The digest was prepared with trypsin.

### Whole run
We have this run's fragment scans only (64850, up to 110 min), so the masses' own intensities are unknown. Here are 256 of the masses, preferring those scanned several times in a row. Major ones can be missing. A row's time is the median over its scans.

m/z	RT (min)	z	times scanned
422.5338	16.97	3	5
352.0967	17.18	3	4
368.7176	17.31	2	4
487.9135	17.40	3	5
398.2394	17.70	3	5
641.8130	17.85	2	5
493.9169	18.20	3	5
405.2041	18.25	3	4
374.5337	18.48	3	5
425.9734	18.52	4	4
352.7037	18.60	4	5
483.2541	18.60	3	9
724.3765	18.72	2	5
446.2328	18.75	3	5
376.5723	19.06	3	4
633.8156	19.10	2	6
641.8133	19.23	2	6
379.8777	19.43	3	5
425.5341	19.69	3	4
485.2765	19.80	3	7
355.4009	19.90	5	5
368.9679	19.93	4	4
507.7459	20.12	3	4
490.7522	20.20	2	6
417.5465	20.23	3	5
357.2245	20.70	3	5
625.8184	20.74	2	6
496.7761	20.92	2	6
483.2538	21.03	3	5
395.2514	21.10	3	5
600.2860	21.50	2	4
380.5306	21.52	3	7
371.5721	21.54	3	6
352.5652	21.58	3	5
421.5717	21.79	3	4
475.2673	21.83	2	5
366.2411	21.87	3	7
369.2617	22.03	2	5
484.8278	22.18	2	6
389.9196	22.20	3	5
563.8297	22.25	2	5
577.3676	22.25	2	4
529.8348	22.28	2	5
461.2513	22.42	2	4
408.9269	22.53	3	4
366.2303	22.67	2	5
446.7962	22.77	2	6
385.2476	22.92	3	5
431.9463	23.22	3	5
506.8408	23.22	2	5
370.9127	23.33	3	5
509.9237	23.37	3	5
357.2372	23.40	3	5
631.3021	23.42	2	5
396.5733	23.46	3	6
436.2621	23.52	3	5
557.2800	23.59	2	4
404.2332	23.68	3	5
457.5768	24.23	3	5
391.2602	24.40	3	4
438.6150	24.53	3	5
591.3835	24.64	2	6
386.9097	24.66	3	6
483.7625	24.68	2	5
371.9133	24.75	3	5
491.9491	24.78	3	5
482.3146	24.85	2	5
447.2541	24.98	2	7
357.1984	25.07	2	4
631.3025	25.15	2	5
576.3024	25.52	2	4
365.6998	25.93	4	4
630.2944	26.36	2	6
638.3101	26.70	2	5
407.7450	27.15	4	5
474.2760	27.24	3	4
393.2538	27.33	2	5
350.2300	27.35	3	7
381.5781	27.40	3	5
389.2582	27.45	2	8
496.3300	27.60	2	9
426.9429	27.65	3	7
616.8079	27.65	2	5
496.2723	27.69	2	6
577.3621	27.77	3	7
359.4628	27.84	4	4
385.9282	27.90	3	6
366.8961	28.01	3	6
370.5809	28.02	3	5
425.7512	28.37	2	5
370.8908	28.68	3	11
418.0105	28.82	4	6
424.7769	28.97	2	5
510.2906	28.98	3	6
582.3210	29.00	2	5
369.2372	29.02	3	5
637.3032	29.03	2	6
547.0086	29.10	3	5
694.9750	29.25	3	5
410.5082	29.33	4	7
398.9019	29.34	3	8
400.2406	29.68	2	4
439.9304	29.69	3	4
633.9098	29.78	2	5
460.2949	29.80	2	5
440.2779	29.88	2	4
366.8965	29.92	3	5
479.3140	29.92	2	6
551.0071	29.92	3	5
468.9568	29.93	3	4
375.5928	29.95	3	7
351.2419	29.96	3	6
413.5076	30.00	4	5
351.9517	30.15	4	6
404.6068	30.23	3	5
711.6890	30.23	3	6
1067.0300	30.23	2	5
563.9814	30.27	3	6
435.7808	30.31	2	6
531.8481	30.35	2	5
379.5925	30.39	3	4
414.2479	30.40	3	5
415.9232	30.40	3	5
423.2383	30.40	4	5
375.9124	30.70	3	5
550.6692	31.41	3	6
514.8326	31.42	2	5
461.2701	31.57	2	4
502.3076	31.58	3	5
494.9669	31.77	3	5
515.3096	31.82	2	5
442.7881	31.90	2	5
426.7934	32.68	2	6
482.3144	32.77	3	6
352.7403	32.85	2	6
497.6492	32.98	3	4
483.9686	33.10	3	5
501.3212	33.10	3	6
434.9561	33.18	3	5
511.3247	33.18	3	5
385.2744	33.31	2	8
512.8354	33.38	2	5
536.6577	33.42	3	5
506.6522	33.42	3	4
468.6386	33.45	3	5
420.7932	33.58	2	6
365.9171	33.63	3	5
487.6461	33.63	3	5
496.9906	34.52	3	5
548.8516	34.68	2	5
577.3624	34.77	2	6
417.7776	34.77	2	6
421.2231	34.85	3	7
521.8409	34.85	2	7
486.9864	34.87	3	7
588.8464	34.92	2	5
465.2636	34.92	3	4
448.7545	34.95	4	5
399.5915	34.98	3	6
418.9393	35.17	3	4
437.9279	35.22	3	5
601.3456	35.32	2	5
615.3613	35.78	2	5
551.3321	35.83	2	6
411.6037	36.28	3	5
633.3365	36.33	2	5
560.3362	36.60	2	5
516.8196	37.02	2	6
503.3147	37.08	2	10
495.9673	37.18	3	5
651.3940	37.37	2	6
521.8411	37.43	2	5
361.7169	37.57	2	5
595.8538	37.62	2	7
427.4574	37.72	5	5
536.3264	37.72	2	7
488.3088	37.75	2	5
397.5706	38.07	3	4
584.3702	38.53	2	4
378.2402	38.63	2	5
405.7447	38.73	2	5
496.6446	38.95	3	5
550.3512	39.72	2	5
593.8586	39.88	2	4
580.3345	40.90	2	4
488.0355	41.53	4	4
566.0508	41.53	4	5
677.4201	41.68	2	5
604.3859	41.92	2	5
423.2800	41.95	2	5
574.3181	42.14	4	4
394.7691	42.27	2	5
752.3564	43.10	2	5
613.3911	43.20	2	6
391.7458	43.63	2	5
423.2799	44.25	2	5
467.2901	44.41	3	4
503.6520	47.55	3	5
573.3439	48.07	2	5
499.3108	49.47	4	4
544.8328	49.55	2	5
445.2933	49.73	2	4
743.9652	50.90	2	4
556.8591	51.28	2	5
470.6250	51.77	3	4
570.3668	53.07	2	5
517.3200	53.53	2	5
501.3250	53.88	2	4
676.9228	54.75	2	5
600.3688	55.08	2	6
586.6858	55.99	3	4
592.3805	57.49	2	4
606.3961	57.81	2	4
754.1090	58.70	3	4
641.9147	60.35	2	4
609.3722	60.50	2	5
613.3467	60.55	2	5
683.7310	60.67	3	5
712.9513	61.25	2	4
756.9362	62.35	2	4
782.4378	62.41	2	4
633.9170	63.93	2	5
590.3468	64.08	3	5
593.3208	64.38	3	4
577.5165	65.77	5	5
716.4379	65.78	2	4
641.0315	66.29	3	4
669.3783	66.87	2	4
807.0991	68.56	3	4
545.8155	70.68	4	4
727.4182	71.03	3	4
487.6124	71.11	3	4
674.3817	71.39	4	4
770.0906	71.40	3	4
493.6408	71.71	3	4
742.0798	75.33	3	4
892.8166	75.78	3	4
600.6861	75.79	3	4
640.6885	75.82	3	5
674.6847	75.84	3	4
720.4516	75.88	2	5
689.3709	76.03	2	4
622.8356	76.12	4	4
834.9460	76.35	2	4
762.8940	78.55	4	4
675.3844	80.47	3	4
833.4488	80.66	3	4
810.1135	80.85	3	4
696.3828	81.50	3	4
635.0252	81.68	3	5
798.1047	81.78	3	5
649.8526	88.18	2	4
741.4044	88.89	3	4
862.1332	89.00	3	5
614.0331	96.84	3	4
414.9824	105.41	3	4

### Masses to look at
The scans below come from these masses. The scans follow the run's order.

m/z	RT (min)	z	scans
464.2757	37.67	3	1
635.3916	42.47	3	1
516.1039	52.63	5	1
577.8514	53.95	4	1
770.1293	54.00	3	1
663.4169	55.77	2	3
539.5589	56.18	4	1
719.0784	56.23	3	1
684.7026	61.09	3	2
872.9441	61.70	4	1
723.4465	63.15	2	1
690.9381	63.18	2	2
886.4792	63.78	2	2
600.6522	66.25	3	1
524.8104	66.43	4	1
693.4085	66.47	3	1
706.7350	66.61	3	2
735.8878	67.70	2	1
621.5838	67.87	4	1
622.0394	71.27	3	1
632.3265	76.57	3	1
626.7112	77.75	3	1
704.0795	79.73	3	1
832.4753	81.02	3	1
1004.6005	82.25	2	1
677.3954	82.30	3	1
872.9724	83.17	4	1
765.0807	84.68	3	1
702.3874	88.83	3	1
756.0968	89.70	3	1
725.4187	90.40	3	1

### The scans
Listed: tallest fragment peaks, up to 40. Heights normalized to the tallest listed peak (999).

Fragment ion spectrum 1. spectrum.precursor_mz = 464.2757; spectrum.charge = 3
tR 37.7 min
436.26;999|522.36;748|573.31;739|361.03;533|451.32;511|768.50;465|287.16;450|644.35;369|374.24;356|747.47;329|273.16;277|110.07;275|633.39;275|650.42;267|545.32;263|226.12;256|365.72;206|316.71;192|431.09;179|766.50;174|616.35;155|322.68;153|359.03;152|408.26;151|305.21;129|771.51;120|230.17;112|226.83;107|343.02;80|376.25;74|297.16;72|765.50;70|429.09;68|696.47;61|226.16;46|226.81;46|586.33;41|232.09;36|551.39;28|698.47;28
Fragment matches: b1 at 436.26; y2 at 522.36; b2 at 573.31; y1 at 451.32; b2^2+ at 287.16; b3 at 644.35; y4^2+ at 374.24; y4 at 747.47; Imm-H at 110.07; y3-NH3 at 633.39; y3 at 650.42; a2 at 545.32; internal PQ at 226.12; y4-NH3^2+ at 365.72; a3 at 616.35; b3^2+ at 322.68; a1 at 408.26; whole tag at 305.21; internal APQ at 297.16; y1^2+ at 226.16
Sequence: [+304.2071]-MHAPQAK[+304.2071]
Conf.: very high, 99%

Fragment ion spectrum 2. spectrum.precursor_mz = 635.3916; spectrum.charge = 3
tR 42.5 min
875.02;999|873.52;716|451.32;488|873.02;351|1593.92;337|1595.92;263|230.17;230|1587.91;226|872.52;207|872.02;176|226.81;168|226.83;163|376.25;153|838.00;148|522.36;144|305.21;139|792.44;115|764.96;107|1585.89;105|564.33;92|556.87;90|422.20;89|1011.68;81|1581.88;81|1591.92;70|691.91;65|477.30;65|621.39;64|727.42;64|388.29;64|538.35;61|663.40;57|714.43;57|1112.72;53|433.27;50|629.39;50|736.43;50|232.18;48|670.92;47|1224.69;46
Fragment matches: y1 at 451.32; b1 at 376.25; y2 at 522.36; whole tag at 305.21; b5 at 792.44; y9^2+ at 764.96; b3 at 564.33; y5^2+ at 556.87; y4 at 1011.68; b8^2+ at 691.91; b2 at 477.30; y6^2+ at 621.39; b9^2+ at 727.42; b4 at 663.40; y8^2+ at 714.43; y5 at 1112.72; prec-H2O^3+ at 629.39; y7^2+ at 670.92
Sequence: [+304.2071]-ATSVQ[+0.9840]TGK[+304.2071]AK[+304.2071]
Conf.: very high, 99%

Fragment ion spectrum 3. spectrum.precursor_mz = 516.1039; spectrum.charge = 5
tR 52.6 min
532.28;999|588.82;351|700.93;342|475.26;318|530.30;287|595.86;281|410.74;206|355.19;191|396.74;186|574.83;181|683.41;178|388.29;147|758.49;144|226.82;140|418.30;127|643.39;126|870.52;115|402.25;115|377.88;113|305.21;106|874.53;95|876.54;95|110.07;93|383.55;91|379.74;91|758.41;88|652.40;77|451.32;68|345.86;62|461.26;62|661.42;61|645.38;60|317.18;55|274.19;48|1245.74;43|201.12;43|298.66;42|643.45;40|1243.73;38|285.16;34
Fragment matches: b6^2+ at 532.28; b7^2+ at 588.82; y9^2+ at 700.93; b5^2+ at 475.26; y4 at 530.30; y7^2+ at 595.86; b4^2+ at 410.74; b6^3+ at 355.19; b3 at 683.41; b1 at 418.30; y5 at 643.39; y3 at 402.25; whole tag at 305.21; Imm-H at 110.07; y6 at 758.41; y8^2+ at 652.40; internal LK[+304.2071]D at 661.42; b11^3+ at 645.38; b5^3+ at 317.18; y2 at 274.19; internal PLK[+304.2071] at 643.45
Sequence: [+304.2071]-IHQHENIPLK[+304.2071]DIQQVR
Conf.: very high, 99%

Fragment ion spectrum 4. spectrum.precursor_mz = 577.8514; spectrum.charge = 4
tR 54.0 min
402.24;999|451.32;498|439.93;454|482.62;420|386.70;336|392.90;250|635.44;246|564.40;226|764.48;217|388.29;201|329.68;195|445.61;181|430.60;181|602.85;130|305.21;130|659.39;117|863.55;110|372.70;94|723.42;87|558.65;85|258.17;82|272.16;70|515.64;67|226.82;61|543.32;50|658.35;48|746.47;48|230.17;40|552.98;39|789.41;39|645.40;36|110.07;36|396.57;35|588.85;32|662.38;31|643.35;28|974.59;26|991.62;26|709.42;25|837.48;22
Fragment matches: b5^3+ at 402.24; y1 at 451.32; b6^3+ at 439.93; b7^3+ at 482.62; b4^2+ at 386.70; y3 at 635.44; y2 at 564.40; y4 at 764.48; b3^2+ at 329.68; b5^2+ at 602.85; whole tag at 305.21; b6^2+ at 659.39; y5 at 863.55; b7^2+ at 723.42; b9^3+ at 558.65; b2^2+ at 272.16; b8^3+ at 515.64; b2 at 543.32; b3 at 658.35; y4-H2O at 746.47; Imm-H at 110.07; internal DNK[+304.2071] at 662.38; y6-NH3 at 974.59; y6 at 991.62; b9^2+ at 837.48
Sequence: [+304.2071]-THDNK[+304.2071]LQVEAIK[+304.2071]
Conf.: very high, 99%

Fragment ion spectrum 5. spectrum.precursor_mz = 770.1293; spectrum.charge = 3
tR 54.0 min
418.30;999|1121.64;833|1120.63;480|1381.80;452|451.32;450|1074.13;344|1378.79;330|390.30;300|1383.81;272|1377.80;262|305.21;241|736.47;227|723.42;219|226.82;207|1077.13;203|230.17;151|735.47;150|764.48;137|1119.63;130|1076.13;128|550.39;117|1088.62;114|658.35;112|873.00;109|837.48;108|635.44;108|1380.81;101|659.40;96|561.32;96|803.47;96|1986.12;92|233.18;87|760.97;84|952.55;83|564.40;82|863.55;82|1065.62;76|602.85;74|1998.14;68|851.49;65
Same neutral mass as scan 4, in a different charge state and at about the same time. The peaks in common include scan 4's b6^2+, b7^2+, b9^2+, y1, y2, y3, y4 and y5.
Fragment matches: y1 at 451.32; whole tag at 305.21; b7^2+ at 723.42; y4 at 764.48; b3 at 658.35; b10^2+ at 873.00; b9^2+ at 837.48; y3 at 635.44; b6^2+ at 659.40; y2 at 564.40; y5 at 863.55; b5^2+ at 602.85
Sequence: [+304.2071]-THDNK[+304.2071]LQVEAIK[+304.2071]
Conf.: very high, 99%

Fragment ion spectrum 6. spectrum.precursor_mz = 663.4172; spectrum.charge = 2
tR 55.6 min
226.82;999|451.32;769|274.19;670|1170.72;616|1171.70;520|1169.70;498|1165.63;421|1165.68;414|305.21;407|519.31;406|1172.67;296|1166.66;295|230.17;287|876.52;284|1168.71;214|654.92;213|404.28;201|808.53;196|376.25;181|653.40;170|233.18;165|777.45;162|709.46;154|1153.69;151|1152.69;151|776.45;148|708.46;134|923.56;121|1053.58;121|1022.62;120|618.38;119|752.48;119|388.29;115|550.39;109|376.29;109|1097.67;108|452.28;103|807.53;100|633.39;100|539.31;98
Fragment matches: y1 at 451.32; whole tag at 305.21; b2 at 519.31; b1 at 404.28; b5 at 776.45; y4 at 708.46; b3 at 618.38; y2 at 550.39; a1 at 376.29; y5 at 807.53
Sequence: [+304.2071]-VDVSAVK[+304.2071]
Conf.: very high, 99%

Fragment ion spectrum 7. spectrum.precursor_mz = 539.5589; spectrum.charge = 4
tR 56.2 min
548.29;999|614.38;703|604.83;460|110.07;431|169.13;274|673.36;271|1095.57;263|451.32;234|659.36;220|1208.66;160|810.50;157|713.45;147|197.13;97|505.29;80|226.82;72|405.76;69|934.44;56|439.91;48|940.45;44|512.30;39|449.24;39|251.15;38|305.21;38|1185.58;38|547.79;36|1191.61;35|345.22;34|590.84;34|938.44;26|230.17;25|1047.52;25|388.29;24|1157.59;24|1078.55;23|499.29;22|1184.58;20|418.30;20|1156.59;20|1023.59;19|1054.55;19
Fragment matches: b6^2+ at 548.29; y2 at 614.38; b7^2+ at 604.83; Imm-H at 110.07; internal PV-CO at 169.13; b8^2+ at 673.36; b6 at 1095.57; y1 at 451.32; b7 at 1208.66; y4 at 810.50; y3 at 713.45; internal PV at 197.13; y4^2+ at 405.76; b8^3+ at 449.24; internal LH at 251.15; whole tag at 305.21; b3^2+ at 345.22; b6-NH3 at 1078.55; b1 at 418.30
Sequence: [+304.2071]-LRDQYDLHPVYK[+304.2071]
Conf.: very high, 99%

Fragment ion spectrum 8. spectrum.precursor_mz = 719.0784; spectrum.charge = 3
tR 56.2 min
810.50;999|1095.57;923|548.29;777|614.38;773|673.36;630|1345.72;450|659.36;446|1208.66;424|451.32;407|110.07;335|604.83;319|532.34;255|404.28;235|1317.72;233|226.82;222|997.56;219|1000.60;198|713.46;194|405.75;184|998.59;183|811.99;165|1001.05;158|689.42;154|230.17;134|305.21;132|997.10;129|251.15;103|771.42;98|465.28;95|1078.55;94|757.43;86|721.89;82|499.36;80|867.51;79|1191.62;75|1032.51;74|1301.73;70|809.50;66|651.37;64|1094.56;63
The same neutral mass as scan 7, at another charge and at about the same time. Recurring here: scan 7's b7, b7^2+, b8^2+, y1, y2, y3, y4 and y4^2+.
Fragment matches: y4 at 810.50; b6 at 1095.57; b6^2+ at 548.29; y2 at 614.38; b8^2+ at 673.36; b8 at 1345.72; b7 at 1208.66; y1 at 451.32; Imm-H at 110.07; b7^2+ at 604.83; a8 at 1317.72; y3 at 713.46; y4^2+ at 405.75; b3 at 689.42; whole tag at 305.21; internal LH at 251.15; b10^2+ at 771.42; b6-NH3 at 1078.55; b9^2+ at 721.89; b7-NH3 at 1191.62
Sequence: [+304.2071]-LRDQYDLHPVYK[+304.2071]
Conf.: very high, 99%

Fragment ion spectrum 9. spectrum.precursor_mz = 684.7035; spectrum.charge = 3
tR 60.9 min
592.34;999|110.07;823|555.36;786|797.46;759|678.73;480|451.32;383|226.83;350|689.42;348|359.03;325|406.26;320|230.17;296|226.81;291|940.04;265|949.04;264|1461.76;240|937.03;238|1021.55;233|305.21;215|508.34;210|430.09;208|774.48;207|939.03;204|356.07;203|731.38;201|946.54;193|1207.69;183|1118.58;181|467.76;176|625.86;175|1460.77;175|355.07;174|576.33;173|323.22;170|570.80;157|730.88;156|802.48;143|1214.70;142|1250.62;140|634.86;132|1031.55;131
Fragment matches: b2 at 592.34; Imm-H at 110.07; y5 at 555.36; y7 at 797.46; b1 at 406.26; y13 M+1 at 1461.76; y9 at 1021.55; whole tag at 305.21; y13^2+ M+1 at 731.38; b7 at 1118.58; y8^2+ at 467.76; y13 at 1460.77; y13^2+ at 730.88; b4 at 802.48; y11 at 1250.62; b6 at 1031.55
Sequence: [+304.2071]-TWPLNDSHNQPAIVR
Conf.: very high, 99%

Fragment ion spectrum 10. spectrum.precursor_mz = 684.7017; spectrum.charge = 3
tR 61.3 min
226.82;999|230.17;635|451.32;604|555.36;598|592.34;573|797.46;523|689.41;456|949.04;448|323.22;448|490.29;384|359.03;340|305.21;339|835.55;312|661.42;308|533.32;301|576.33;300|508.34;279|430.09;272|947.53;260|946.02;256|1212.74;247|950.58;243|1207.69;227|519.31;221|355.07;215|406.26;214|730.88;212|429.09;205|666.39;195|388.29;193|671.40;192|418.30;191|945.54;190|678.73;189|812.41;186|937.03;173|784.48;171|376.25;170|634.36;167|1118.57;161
Same precursor as scan 9 and at about the same time. The peaks in common include that scan's b1, b2, b7, y5, y7 and y13^2+.
Fragment matches: y5 at 555.36; b2 at 592.34; y7 at 797.46; whole tag at 305.21; b1 at 406.26; y13^2+ at 730.88; y6-NH3 at 666.39; b7 at 1118.57
Sequence: [+304.2071]-TWPLNDSHNQPAIVR
Conf.: high, 90%

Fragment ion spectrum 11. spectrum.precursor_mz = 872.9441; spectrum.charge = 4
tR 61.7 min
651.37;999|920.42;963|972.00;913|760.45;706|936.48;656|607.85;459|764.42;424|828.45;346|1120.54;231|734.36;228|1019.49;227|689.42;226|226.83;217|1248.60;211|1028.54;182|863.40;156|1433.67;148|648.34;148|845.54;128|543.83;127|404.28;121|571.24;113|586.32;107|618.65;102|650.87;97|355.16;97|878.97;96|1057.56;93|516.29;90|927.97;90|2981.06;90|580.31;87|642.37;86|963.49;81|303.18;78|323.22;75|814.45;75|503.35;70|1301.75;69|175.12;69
Fragment matches: nothing assigned
Sequence: unknown

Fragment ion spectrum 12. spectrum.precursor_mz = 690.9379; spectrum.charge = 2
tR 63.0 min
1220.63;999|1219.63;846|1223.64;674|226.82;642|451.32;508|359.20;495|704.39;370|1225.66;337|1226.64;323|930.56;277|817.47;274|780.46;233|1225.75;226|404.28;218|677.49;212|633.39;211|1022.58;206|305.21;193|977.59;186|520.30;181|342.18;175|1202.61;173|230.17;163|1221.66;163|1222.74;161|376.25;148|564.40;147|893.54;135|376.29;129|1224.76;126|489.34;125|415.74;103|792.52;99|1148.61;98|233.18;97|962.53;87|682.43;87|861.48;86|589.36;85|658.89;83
Fragment matches: y1 at 451.32; b4 at 704.39; b6 at 930.56; b5 at 817.47; b1 at 404.28; y3 at 677.49; whole tag at 305.21; y6 at 977.59; y2 at 564.40; a1 at 376.29; y4 at 792.52; prec-NH3^2+ at 682.43; b3 at 589.36
Sequence: [+304.2071]-VNADLIK[+304.2071]
Conf.: high, 95%
Likely interfering peptide: [+304.2071]-NTIFLEPSR (2+), giving y3 at 359.20; b2 at 520.30; b3 at 633.39; b4 at 780.46; y7 at 861.48; b5 at 893.54; y8 at 962.53; b6 at 1022.58

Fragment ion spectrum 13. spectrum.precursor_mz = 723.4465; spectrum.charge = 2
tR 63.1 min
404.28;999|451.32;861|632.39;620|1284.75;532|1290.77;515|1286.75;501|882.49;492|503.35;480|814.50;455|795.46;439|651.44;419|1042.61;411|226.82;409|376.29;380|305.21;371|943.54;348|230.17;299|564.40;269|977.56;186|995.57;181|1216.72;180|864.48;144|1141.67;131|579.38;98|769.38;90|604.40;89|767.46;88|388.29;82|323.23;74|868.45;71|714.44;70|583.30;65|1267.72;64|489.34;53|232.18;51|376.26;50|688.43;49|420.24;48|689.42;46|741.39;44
Fragment matches: b1 at 404.28; y1 at 451.32; b3 at 632.39; b5 at 882.49; b2 at 503.35; y4 at 814.50; b4 at 795.46; y3 at 651.44; y6 at 1042.61; a1 at 376.29; whole tag at 305.21; y5 at 943.54; y2 at 564.40; b6-H2O at 977.56; b6 at 995.57; b5-H2O at 864.48; a3 at 604.40; a4 at 767.46; prec-H2O^2+ at 714.44
Sequence: [+304.2071]-VVEYSIK[+304.2071]
Conf.: very high, 99%

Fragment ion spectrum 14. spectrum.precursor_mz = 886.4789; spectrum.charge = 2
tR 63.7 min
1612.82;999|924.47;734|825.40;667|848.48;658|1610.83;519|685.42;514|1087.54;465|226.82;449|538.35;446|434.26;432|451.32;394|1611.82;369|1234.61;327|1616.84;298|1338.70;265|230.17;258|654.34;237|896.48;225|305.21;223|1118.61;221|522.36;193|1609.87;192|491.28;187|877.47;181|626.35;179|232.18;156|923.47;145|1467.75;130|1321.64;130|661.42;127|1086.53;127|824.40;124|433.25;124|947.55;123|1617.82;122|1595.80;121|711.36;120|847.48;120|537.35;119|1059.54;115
Fragment matches: b6 at 924.47; b5 at 825.40; y4 at 848.48; y3 at 685.42; b7 at 1087.54; y2 at 538.35; b1 at 434.26; y1 at 451.32; b8 at 1234.61; y9 at 1338.70; b3 at 654.34; a6 at 896.48; whole tag at 305.21; y7 at 1118.61; b2 at 491.28; prec-H2O^2+ at 877.47; a3 at 626.35; b9 at 1321.64; y5 at 947.55; b4 at 711.36; a7 at 1059.54
Sequence: [+304.2071]-EGYGNVYFSK[+304.2071]
Conf.: very high, 99%

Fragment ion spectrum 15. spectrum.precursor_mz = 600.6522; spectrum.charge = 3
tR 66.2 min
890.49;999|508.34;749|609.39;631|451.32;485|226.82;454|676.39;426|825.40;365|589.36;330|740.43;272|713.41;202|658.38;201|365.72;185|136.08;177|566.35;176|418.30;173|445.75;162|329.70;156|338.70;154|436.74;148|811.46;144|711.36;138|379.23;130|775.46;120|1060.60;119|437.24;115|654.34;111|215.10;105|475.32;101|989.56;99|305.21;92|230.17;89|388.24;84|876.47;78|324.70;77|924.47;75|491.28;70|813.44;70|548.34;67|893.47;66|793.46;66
Against scan 14, this peptide measures about 27.99 Da heavier. Shared peaks include that scan's b2, b3, b4, b5, b6 and y1. Moved by the same mass: that scan's y2 to 566.35, y3 to 713.41, y4 to 876.47.
Fragment matches: y1 at 451.32; b5 at 825.40; y3 at 713.41; Imm-Y at 136.08; y2 at 566.35; b4 at 711.36; b3 at 654.34; whole tag at 305.21; y4 at 876.47; b6 at 924.47; b2 at 491.28; y2-H2O at 548.34
Sequence: [+304.2071]-EGYGNVYFS[+27.9949]K[+304.2071]
Conf.: high, 90%

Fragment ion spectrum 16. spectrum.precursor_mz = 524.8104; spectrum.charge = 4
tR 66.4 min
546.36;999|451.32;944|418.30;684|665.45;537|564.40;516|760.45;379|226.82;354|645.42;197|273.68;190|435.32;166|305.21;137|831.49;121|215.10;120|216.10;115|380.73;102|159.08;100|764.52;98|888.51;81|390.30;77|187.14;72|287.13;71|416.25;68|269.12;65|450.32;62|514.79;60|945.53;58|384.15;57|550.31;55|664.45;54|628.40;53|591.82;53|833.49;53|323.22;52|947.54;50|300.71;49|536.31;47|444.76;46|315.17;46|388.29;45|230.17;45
Fragment matches: b2 at 546.36; y1 at 451.32; b1 at 418.30; y3 at 665.45; y2 at 564.40; b4 at 760.45; b3 at 645.42; whole tag at 305.21; b5 at 831.49; internal VD at 215.10; internal TN at 216.10; internal GT at 159.08; y4 at 764.52; b6 at 888.51; a1 at 390.30; internal ATN at 287.13; internal ATN-H2O at 269.12; b7 at 945.53; b3-NH3 at 628.40; internal TNV at 315.17
Sequence: [+304.2071]-LQVDAGGTATNVTLK[+304.2071]
Conf.: very high, 99%

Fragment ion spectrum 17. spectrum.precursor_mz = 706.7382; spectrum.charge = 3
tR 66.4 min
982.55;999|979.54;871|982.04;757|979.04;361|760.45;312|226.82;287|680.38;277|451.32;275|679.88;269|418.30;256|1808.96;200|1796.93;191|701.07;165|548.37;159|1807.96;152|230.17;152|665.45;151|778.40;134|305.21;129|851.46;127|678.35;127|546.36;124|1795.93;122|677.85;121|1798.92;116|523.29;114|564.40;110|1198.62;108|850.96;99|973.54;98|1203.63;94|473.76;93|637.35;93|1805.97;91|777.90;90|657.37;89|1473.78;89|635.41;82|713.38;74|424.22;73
Fragment matches: nothing assigned
Sequence: unassigned

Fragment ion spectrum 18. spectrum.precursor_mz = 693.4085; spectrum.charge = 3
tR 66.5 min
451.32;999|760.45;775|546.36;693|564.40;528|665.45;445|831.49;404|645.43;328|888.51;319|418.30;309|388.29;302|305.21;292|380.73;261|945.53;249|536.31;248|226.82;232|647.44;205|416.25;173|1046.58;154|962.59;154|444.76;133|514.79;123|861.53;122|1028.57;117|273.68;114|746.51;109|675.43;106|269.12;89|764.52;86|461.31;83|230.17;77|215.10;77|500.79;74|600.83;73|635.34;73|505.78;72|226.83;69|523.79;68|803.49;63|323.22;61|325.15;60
Relative to scan 16, the neutral mass is about 18.01 Da lighter. Recurring here: scan 16's b4, b5, b6, b7, y1, y2, y3 and y4.
Fragment matches: y1 at 451.32; b4 at 760.45; b2 at 546.36; y2 at 564.40; y3 at 665.45; b5 at 831.49; b3 at 645.43; b6 at 888.51; b1 at 418.30; whole tag at 305.21; b7 at 945.53; y3-H2O at 647.44; b8 at 1046.58; y5-NH3 at 861.53; b8-H2O at 1028.57; y4-H2O at 746.51; internal AT[-18.0106]N at 269.12; y4 at 764.52; internal VD at 215.10; a5 at 803.49
Sequence: [+304.2071]-LQVDAGGTAT[-18.0106]NVTLK[+304.2071]
Conf.: moderate, 70%
Runners-up: [+304.2071]-LQVDAGGT[-18.0106]ATNVTLK[+304.2071] (very low, 15%); something unlisted (very low, 15%)

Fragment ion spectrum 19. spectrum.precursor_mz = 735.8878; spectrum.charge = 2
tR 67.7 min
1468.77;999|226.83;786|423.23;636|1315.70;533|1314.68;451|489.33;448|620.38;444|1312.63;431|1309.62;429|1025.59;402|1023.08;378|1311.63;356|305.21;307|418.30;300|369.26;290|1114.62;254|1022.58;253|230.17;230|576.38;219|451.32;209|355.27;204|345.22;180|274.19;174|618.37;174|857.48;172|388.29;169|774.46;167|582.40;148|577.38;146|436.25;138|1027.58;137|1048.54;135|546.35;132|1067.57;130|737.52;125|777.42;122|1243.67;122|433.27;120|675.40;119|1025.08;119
Fragment matches: y3 at 423.23; whole tag at 305.21; b1 at 436.25; b7 at 1048.54; b4 at 777.42
Sequence: [+304.2071]-MNLNVGDTFR
Conf.: high, 90%

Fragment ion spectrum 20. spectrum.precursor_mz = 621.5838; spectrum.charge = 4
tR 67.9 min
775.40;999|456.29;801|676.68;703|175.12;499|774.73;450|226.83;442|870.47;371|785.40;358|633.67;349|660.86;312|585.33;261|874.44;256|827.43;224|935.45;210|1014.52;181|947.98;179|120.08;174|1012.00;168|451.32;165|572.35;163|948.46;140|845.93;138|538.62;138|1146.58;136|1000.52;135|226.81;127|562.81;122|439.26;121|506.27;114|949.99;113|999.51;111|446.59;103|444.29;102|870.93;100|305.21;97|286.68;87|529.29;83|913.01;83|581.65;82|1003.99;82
Fragment matches: y4 at 456.29; b15^3+ at 676.68; y1 at 175.12; y8 at 870.47; b14^3+ at 633.67; b9-NH3^2+ at 660.86; y5 at 585.33; y16^2+ at 874.44; b12-NH3^2+ at 827.43; b15^2+ at 1014.52; y17^2+ at 947.98; Imm-F at 120.08; y18^2+ at 1012.00; b2-NH3 at 572.35; y15^2+ at 845.93; b11^3+ at 538.62; y10 at 1146.58; y9 M+1 at 1000.52; b7^2+ at 562.81; y4-NH3 at 439.26; b6^2+ at 506.27; b14^2+ at 949.99; y9 at 999.51; b9^3+ at 446.59; whole tag at 305.21; b2-NH3^2+ at 286.68
Sequence: [+304.2071]-RQFGMSIGRFEGVEEPLAR
Conf.: very high, 99%

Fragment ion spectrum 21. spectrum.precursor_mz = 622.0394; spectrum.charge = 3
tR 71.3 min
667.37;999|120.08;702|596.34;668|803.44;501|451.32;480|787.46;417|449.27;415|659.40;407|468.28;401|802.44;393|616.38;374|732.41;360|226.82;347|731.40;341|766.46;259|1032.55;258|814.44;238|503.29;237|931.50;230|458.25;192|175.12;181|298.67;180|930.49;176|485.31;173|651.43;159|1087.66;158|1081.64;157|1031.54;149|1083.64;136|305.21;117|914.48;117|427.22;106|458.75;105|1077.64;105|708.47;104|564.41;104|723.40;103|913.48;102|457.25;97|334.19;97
Fragment matches: y1 at 451.32; b5 at 787.46; b2 at 449.27; b4 at 659.40; y4 at 766.46; y3 at 651.43; whole tag at 305.21; internal PTLD at 427.22; y7 at 1077.64; y2 at 564.41
Sequence: [+304.2071]-GSPIQPTLDSLK[+304.2071]
Conf.: very high, 99%

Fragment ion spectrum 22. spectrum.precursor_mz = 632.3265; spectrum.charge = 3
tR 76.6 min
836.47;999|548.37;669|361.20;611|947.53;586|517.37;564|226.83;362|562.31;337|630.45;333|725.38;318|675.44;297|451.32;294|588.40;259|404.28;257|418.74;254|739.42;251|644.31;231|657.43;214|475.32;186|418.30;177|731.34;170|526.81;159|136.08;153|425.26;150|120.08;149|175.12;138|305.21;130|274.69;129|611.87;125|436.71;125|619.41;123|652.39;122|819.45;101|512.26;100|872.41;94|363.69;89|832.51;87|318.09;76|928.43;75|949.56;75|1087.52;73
Fragment matches: y2 at 361.20; b4 at 675.44; b3 at 588.40; y5 at 644.31; b4-H2O at 657.43; b2 at 475.32; b1 at 418.30; y6 at 731.34; y1 at 175.12; whole tag at 305.21; y9-CH4SO at 928.43
Sequence: [+304.2071]-IGLSLDGGM[+15.9949]SPADWR
Conf.: very high, 99%

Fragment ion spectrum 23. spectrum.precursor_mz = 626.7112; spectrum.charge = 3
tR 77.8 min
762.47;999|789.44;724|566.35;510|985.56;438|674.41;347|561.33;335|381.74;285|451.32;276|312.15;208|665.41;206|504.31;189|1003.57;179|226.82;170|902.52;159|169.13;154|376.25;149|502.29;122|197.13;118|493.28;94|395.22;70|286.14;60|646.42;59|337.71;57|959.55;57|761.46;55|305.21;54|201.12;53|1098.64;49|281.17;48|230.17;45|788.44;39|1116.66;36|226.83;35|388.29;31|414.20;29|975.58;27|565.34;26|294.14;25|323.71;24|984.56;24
Fragment matches: y4 at 762.47; b5 at 789.44; y2 at 566.35; b7-H2O at 985.56; b4 at 674.41; b3 at 561.33; y4^2+ at 381.74; y1 at 451.32; internal PVD at 312.15; y3 at 665.41; b2 at 504.31; b7 at 1003.57; b6 at 902.52; internal PV-CO at 169.13; b1 at 376.25; internal PV at 197.13; internal GLD at 286.14; a4 at 646.42; whole tag at 305.21; b8-H2O at 1098.64; b8 at 1116.66; internal QGLD at 414.20; a7 at 975.58
Sequence: [+304.2071]-AQGLDLTIPVDK[+304.2071]
Conf.: very high, 99%

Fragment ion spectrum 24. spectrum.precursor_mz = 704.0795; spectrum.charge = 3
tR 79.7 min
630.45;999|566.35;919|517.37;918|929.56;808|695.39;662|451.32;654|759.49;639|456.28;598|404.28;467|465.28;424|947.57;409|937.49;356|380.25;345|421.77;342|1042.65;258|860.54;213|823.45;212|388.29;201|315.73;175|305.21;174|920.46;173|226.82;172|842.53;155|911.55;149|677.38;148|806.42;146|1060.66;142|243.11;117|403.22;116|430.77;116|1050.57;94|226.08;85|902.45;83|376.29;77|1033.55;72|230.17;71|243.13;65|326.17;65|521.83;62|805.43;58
Fragment matches: b3 at 630.45; y2 at 566.35; b2 at 517.37; b6-H2O at 929.56; y3 at 695.39; y1 at 451.32; b4 at 759.49; b1 at 404.28; b6 at 947.57; y5 at 937.49; b7-H2O at 1042.65; b5 at 860.54; y4 at 823.45; whole tag at 305.21; y5-NH3 at 920.46; b5-H2O at 842.53; y3-H2O at 677.38; y4-NH3 at 806.42; b7 at 1060.66; internal NQ at 243.11; y4-H2O^2+ at 403.22; y6 at 1050.57; a1 at 376.29; y6-NH3 at 1033.55; internal IE at 243.13; y4-H2O at 805.43
Sequence: [+304.2071]-VIIETSLLNQEDK[+304.2071]
Conf.: very high, 99%

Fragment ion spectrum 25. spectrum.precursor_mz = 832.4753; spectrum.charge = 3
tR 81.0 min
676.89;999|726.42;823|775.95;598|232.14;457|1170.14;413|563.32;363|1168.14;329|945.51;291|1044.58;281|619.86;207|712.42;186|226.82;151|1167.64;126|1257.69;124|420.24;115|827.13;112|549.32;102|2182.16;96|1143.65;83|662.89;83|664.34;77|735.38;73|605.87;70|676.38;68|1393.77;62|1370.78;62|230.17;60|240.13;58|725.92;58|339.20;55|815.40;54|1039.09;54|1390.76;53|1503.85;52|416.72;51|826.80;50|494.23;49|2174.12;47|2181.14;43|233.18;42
Fragment matches: b7^2+ at 676.89; b8^2+ at 726.42; b9^2+ at 775.95; y2 at 232.14; b5^2+ at 563.32; y9 at 945.51; y10 at 1044.58; b6^2+ at 619.86; y12 at 1257.69; b1 at 420.24; prec-NH3^3+ M+1 at 827.13; y11 at 1143.65; y6 at 664.34; y7 at 735.38; y13 at 1370.78; internal PAA at 240.13; internal PAAV at 339.20; y8-NH3 at 815.40; y8^2+ at 416.72; prec-NH3^3+ at 826.80; y4 at 494.23
Sequence: [+304.2071]-DK[+304.2071]SGEINVVIPAAVFDGR
Conf.: very high, 99%

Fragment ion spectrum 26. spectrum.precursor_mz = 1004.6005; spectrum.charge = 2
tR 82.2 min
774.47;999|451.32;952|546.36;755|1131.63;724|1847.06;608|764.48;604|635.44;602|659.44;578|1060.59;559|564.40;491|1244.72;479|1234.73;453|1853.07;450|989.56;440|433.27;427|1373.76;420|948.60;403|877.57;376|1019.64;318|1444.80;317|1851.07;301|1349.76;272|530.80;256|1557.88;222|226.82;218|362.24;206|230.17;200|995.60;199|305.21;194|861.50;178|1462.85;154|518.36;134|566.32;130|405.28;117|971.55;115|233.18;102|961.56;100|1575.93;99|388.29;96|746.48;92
Fragment matches: b5 at 774.47; y1 at 451.32; b3 at 546.36; b9 at 1131.63; y4 at 764.48; y3 at 635.44; b4 at 659.44; b8 at 1060.59; y2 at 564.40; b10 at 1244.72; y9 at 1234.73; b7 at 989.56; b2 at 433.27; b11 at 1373.76; y6 at 948.60; y5 at 877.57; y7 at 1019.64; b12 at 1444.80; y10 at 1349.76; b13 at 1557.88; b1 at 362.24; prec-H2O^2+ at 995.60; whole tag at 305.21; b6 at 861.50; y11 at 1462.85; a3 at 518.36; a2 at 405.28; b7-H2O at 971.55; a7 at 961.56; y12 at 1575.93; y4-H2O at 746.48
Sequence: [+304.2071]-GALIDSQAAIEALK[+304.2071]
Conf.: very high, 99%

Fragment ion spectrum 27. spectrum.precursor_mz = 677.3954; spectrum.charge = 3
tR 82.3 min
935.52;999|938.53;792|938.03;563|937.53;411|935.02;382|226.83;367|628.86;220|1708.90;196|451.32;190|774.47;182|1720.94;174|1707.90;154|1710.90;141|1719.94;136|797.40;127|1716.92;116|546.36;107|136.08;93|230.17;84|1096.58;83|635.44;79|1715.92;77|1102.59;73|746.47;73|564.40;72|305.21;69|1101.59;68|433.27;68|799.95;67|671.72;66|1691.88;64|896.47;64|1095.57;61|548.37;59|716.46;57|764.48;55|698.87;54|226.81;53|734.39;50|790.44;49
Fragment matches: y9^2+ at 628.86; y1 at 451.32; b5 at 774.47; b3 at 546.36; y3 at 635.44; a5 at 746.47; y2 at 564.40; whole tag at 305.21; b2 at 433.27; prec-NH3^3+ at 671.72
Sequence: [+304.2071]-GALIDSQAAIEALK[+304.2071] plus a sodium ion in place of a proton (+21.982 Da), site not determined
Conf.: low, 40%
Runners-up: something unlisted (low, 60%)

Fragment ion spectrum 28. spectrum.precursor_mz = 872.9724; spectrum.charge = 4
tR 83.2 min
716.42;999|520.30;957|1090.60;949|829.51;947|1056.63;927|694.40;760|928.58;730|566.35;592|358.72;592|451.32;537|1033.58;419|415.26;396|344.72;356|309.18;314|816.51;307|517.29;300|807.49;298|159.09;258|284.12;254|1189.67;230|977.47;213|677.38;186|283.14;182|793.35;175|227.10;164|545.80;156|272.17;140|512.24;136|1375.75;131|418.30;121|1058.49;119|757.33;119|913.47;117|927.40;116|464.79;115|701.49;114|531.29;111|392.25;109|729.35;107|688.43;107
Fragment matches: b4 at 716.42; b2 at 520.30; y7 at 1090.60; b5 at 829.51; b7 at 1056.63; y3 at 694.40; b6 at 928.58; y2 at 566.35; y1 at 451.32; y6 at 1033.58; y6^2+ at 517.29; y4 at 807.49; Imm-W at 159.09; internal GPE at 284.12; y8 at 1189.67; y3-NH3 at 677.38; internal QPG at 283.14; internal PE at 227.10; y7^2+ at 545.80; internal PGQTGA at 512.24; y9 at 1375.75; b1 at 392.25; a4 at 688.43
Sequence: [+304.2071]-SQPVLVQPGQTGAMNSTLWVGPEIQDK[+304.2071]
Conf.: very high, 99%

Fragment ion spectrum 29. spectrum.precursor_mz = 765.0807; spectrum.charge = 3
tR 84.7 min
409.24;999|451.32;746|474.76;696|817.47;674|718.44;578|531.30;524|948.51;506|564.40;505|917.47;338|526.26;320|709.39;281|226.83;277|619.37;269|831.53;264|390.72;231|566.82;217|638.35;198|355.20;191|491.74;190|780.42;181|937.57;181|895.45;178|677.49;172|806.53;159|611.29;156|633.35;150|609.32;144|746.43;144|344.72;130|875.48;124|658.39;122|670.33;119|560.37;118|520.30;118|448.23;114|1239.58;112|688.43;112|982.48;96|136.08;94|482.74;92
Fragment matches: y1 at 451.32; y2 at 564.40; b4 at 709.39; b3 at 638.35; b5 at 780.42; y5 at 937.57; b6 at 895.45; y3 at 677.49; y4 at 806.53; b10-H2O at 1239.58; b7 at 982.48
Sequence: [+304.2071]-TTMAADSSSTVMELLK[+304.2071]
Conf.: very high, 99%
Likely interfering peptide: [+304.2071]-NTVVIMTSNLGSDLIQER (3+), giving b2 at 520.30; b3 at 619.37; y5 at 658.39; b4 at 718.44; b5 at 831.53; y8 at 917.47

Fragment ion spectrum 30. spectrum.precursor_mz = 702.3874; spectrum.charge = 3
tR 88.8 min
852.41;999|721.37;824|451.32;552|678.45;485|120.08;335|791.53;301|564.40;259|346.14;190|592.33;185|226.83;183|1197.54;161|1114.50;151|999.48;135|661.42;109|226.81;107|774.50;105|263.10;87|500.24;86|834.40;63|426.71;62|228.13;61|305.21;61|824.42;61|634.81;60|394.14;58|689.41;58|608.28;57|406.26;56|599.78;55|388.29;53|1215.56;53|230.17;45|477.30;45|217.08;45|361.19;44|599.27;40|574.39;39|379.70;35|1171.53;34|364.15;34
Fragment matches: b5 at 852.41; b4 at 721.37; y1 at 451.32; y3 at 678.45; Imm-F at 120.08; y4 at 791.53; y2 at 564.40; internal FDT-H2O at 346.14; b3 at 592.33; b8-H2O at 1197.54; b7 at 1114.50; b6 at 999.48; y3-NH3 at 661.42; y4-NH3 at 774.50; internal FD at 263.10; b5-H2O at 834.40; internal LN at 228.13; whole tag at 305.21; a5 at 824.42; internal MFD at 394.14; b1 at 406.26; b8 at 1215.56; b2 at 477.30; internal DT at 217.08; internal FDT at 364.15
Sequence: [+304.2071]-TADEMFDTVLNLK[+304.2071]
Conf.: very high, 99%

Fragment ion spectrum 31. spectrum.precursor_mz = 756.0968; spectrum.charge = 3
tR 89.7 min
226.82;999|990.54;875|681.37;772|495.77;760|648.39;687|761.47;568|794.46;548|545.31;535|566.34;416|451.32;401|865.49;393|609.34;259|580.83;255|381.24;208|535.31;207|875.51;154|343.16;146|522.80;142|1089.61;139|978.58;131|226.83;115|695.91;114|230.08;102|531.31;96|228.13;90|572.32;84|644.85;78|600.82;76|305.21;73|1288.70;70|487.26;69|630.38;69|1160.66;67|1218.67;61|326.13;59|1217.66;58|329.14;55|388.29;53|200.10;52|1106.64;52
Fragment matches: b6 at 990.54; y3 at 681.37; b3 at 648.39; b4 at 761.47; y4 at 794.46; y8-NH3^2+ at 545.31; y2 at 566.34; y1 at 451.32; y5 at 865.49; y9-NH3^2+ at 580.83; b2 at 535.31; b5 at 875.51; internal LND at 343.16; b7 at 1089.61; y6 at 978.58; internal ND at 230.08; internal LN at 228.13; whole tag at 305.21; b10 at 1288.70; b3-H2O at 630.38; b9 M+1 at 1218.67; b9 at 1217.66; internal NDV at 329.14; internal AGA at 200.10; y8 at 1106.64
Sequence: [+304.2071]-TELLNDVAGALALDDK[+304.2071]
Conf.: very high, 99%

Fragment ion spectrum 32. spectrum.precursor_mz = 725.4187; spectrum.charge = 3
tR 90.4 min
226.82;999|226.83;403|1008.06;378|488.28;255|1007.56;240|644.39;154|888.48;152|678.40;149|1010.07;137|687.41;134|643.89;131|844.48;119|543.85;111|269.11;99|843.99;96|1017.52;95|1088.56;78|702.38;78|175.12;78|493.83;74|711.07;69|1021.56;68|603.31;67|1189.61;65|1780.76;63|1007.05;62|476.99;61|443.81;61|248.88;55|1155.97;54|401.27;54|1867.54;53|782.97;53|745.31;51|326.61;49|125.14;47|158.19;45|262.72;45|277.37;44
Fragment matches: y4 at 488.28; b10^2+ M+1 at 644.39; y8 at 888.48; b11-H2O^2+ at 678.40; b11^2+ at 687.41; b10^2+ at 643.89; b8^2+ at 543.85; b14^2+ at 843.99; y9 at 1017.52; y10 at 1088.56; y6 at 702.38; y1 at 175.12; y5 at 603.31; y11 at 1189.61; b5^2+ at 401.27
Sequence: [+304.2071]-RLGVALATAESVVDAIER
Conf.: very high, 99%

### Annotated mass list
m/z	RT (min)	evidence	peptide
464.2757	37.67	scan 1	[+304.2071]-MHAPQAK[+304.2071]
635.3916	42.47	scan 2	[+304.2071]-ATSVQ[+0.9840]TGK[+304.2071]AK[+304.2071]
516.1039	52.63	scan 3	[+304.2071]-IHQHENIPLK[+304.2071]DIQQVR
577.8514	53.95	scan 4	[+304.2071]-THDNK[+304.2071]LQVEAIK[+304.2071]
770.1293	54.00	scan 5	[+304.2071]-THDNK[+304.2071]LQVEAIK[+304.2071]
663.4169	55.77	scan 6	[+304.2071]-VDVSAVK[+304.2071]
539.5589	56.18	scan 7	[+304.2071]-LRDQYDLHPVYK[+304.2071]
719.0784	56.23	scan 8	[+304.2071]-LRDQYDLHPVYK[+304.2071]
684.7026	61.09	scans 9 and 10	[+304.2071]-TWPLNDSHNQPAIVR
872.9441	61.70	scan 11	not assigned
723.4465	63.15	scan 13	[+304.2071]-VVEYSIK[+304.2071]
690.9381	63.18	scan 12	[+304.2071]-VNADLIK[+304.2071]
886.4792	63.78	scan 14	[+304.2071]-EGYGNVYFSK[+304.2071]
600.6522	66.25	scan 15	[+304.2071]-EGYGNVYFS[+27.9949]K[+304.2071]
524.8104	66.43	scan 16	[+304.2071]-LQVDAGGTATNVTLK[+304.2071]
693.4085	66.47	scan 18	[+304.2071]-LQVDAGGTAT[-18.0106]NVTLK[+304.2071] (site uncertain)
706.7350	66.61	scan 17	not assigned
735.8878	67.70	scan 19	[+304.2071]-MNLNVGDTFR
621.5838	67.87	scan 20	[+304.2071]-RQFGMSIGRFEGVEEPLAR
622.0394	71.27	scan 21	[+304.2071]-GSPIQPTLDSLK[+304.2071]
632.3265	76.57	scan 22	[+304.2071]-IGLSLDGGM[+15.9949]SPADWR
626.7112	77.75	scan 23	[+304.2071]-AQGLDLTIPVDK[+304.2071]
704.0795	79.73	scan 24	[+304.2071]-VIIETSLLNQEDK[+304.2071]
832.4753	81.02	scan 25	[+304.2071]-DK[+304.2071]SGEINVVIPAAVFDGR
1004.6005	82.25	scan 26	[+304.2071]-GALIDSQAAIEALK[+304.2071]
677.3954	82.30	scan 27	[+304.2071]-GALIDSQAAIEALK[+304.2071] with a sodium ion in place of a proton (+21.982 Da); the site is not settled (only a guess)
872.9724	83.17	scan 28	[+304.2071]-SQPVLVQPGQTGAMNSTLWVGPEIQDK[+304.2071]
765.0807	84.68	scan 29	[+304.2071]-TTMAADSSSTVMELLK[+304.2071]
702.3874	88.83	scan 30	[+304.2071]-TADEMFDTVLNLK[+304.2071]
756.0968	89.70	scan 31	[+304.2071]-TELLNDVAGALALDDK[+304.2071]
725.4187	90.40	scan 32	[+304.2071]-RLGVALATAESVVDAIER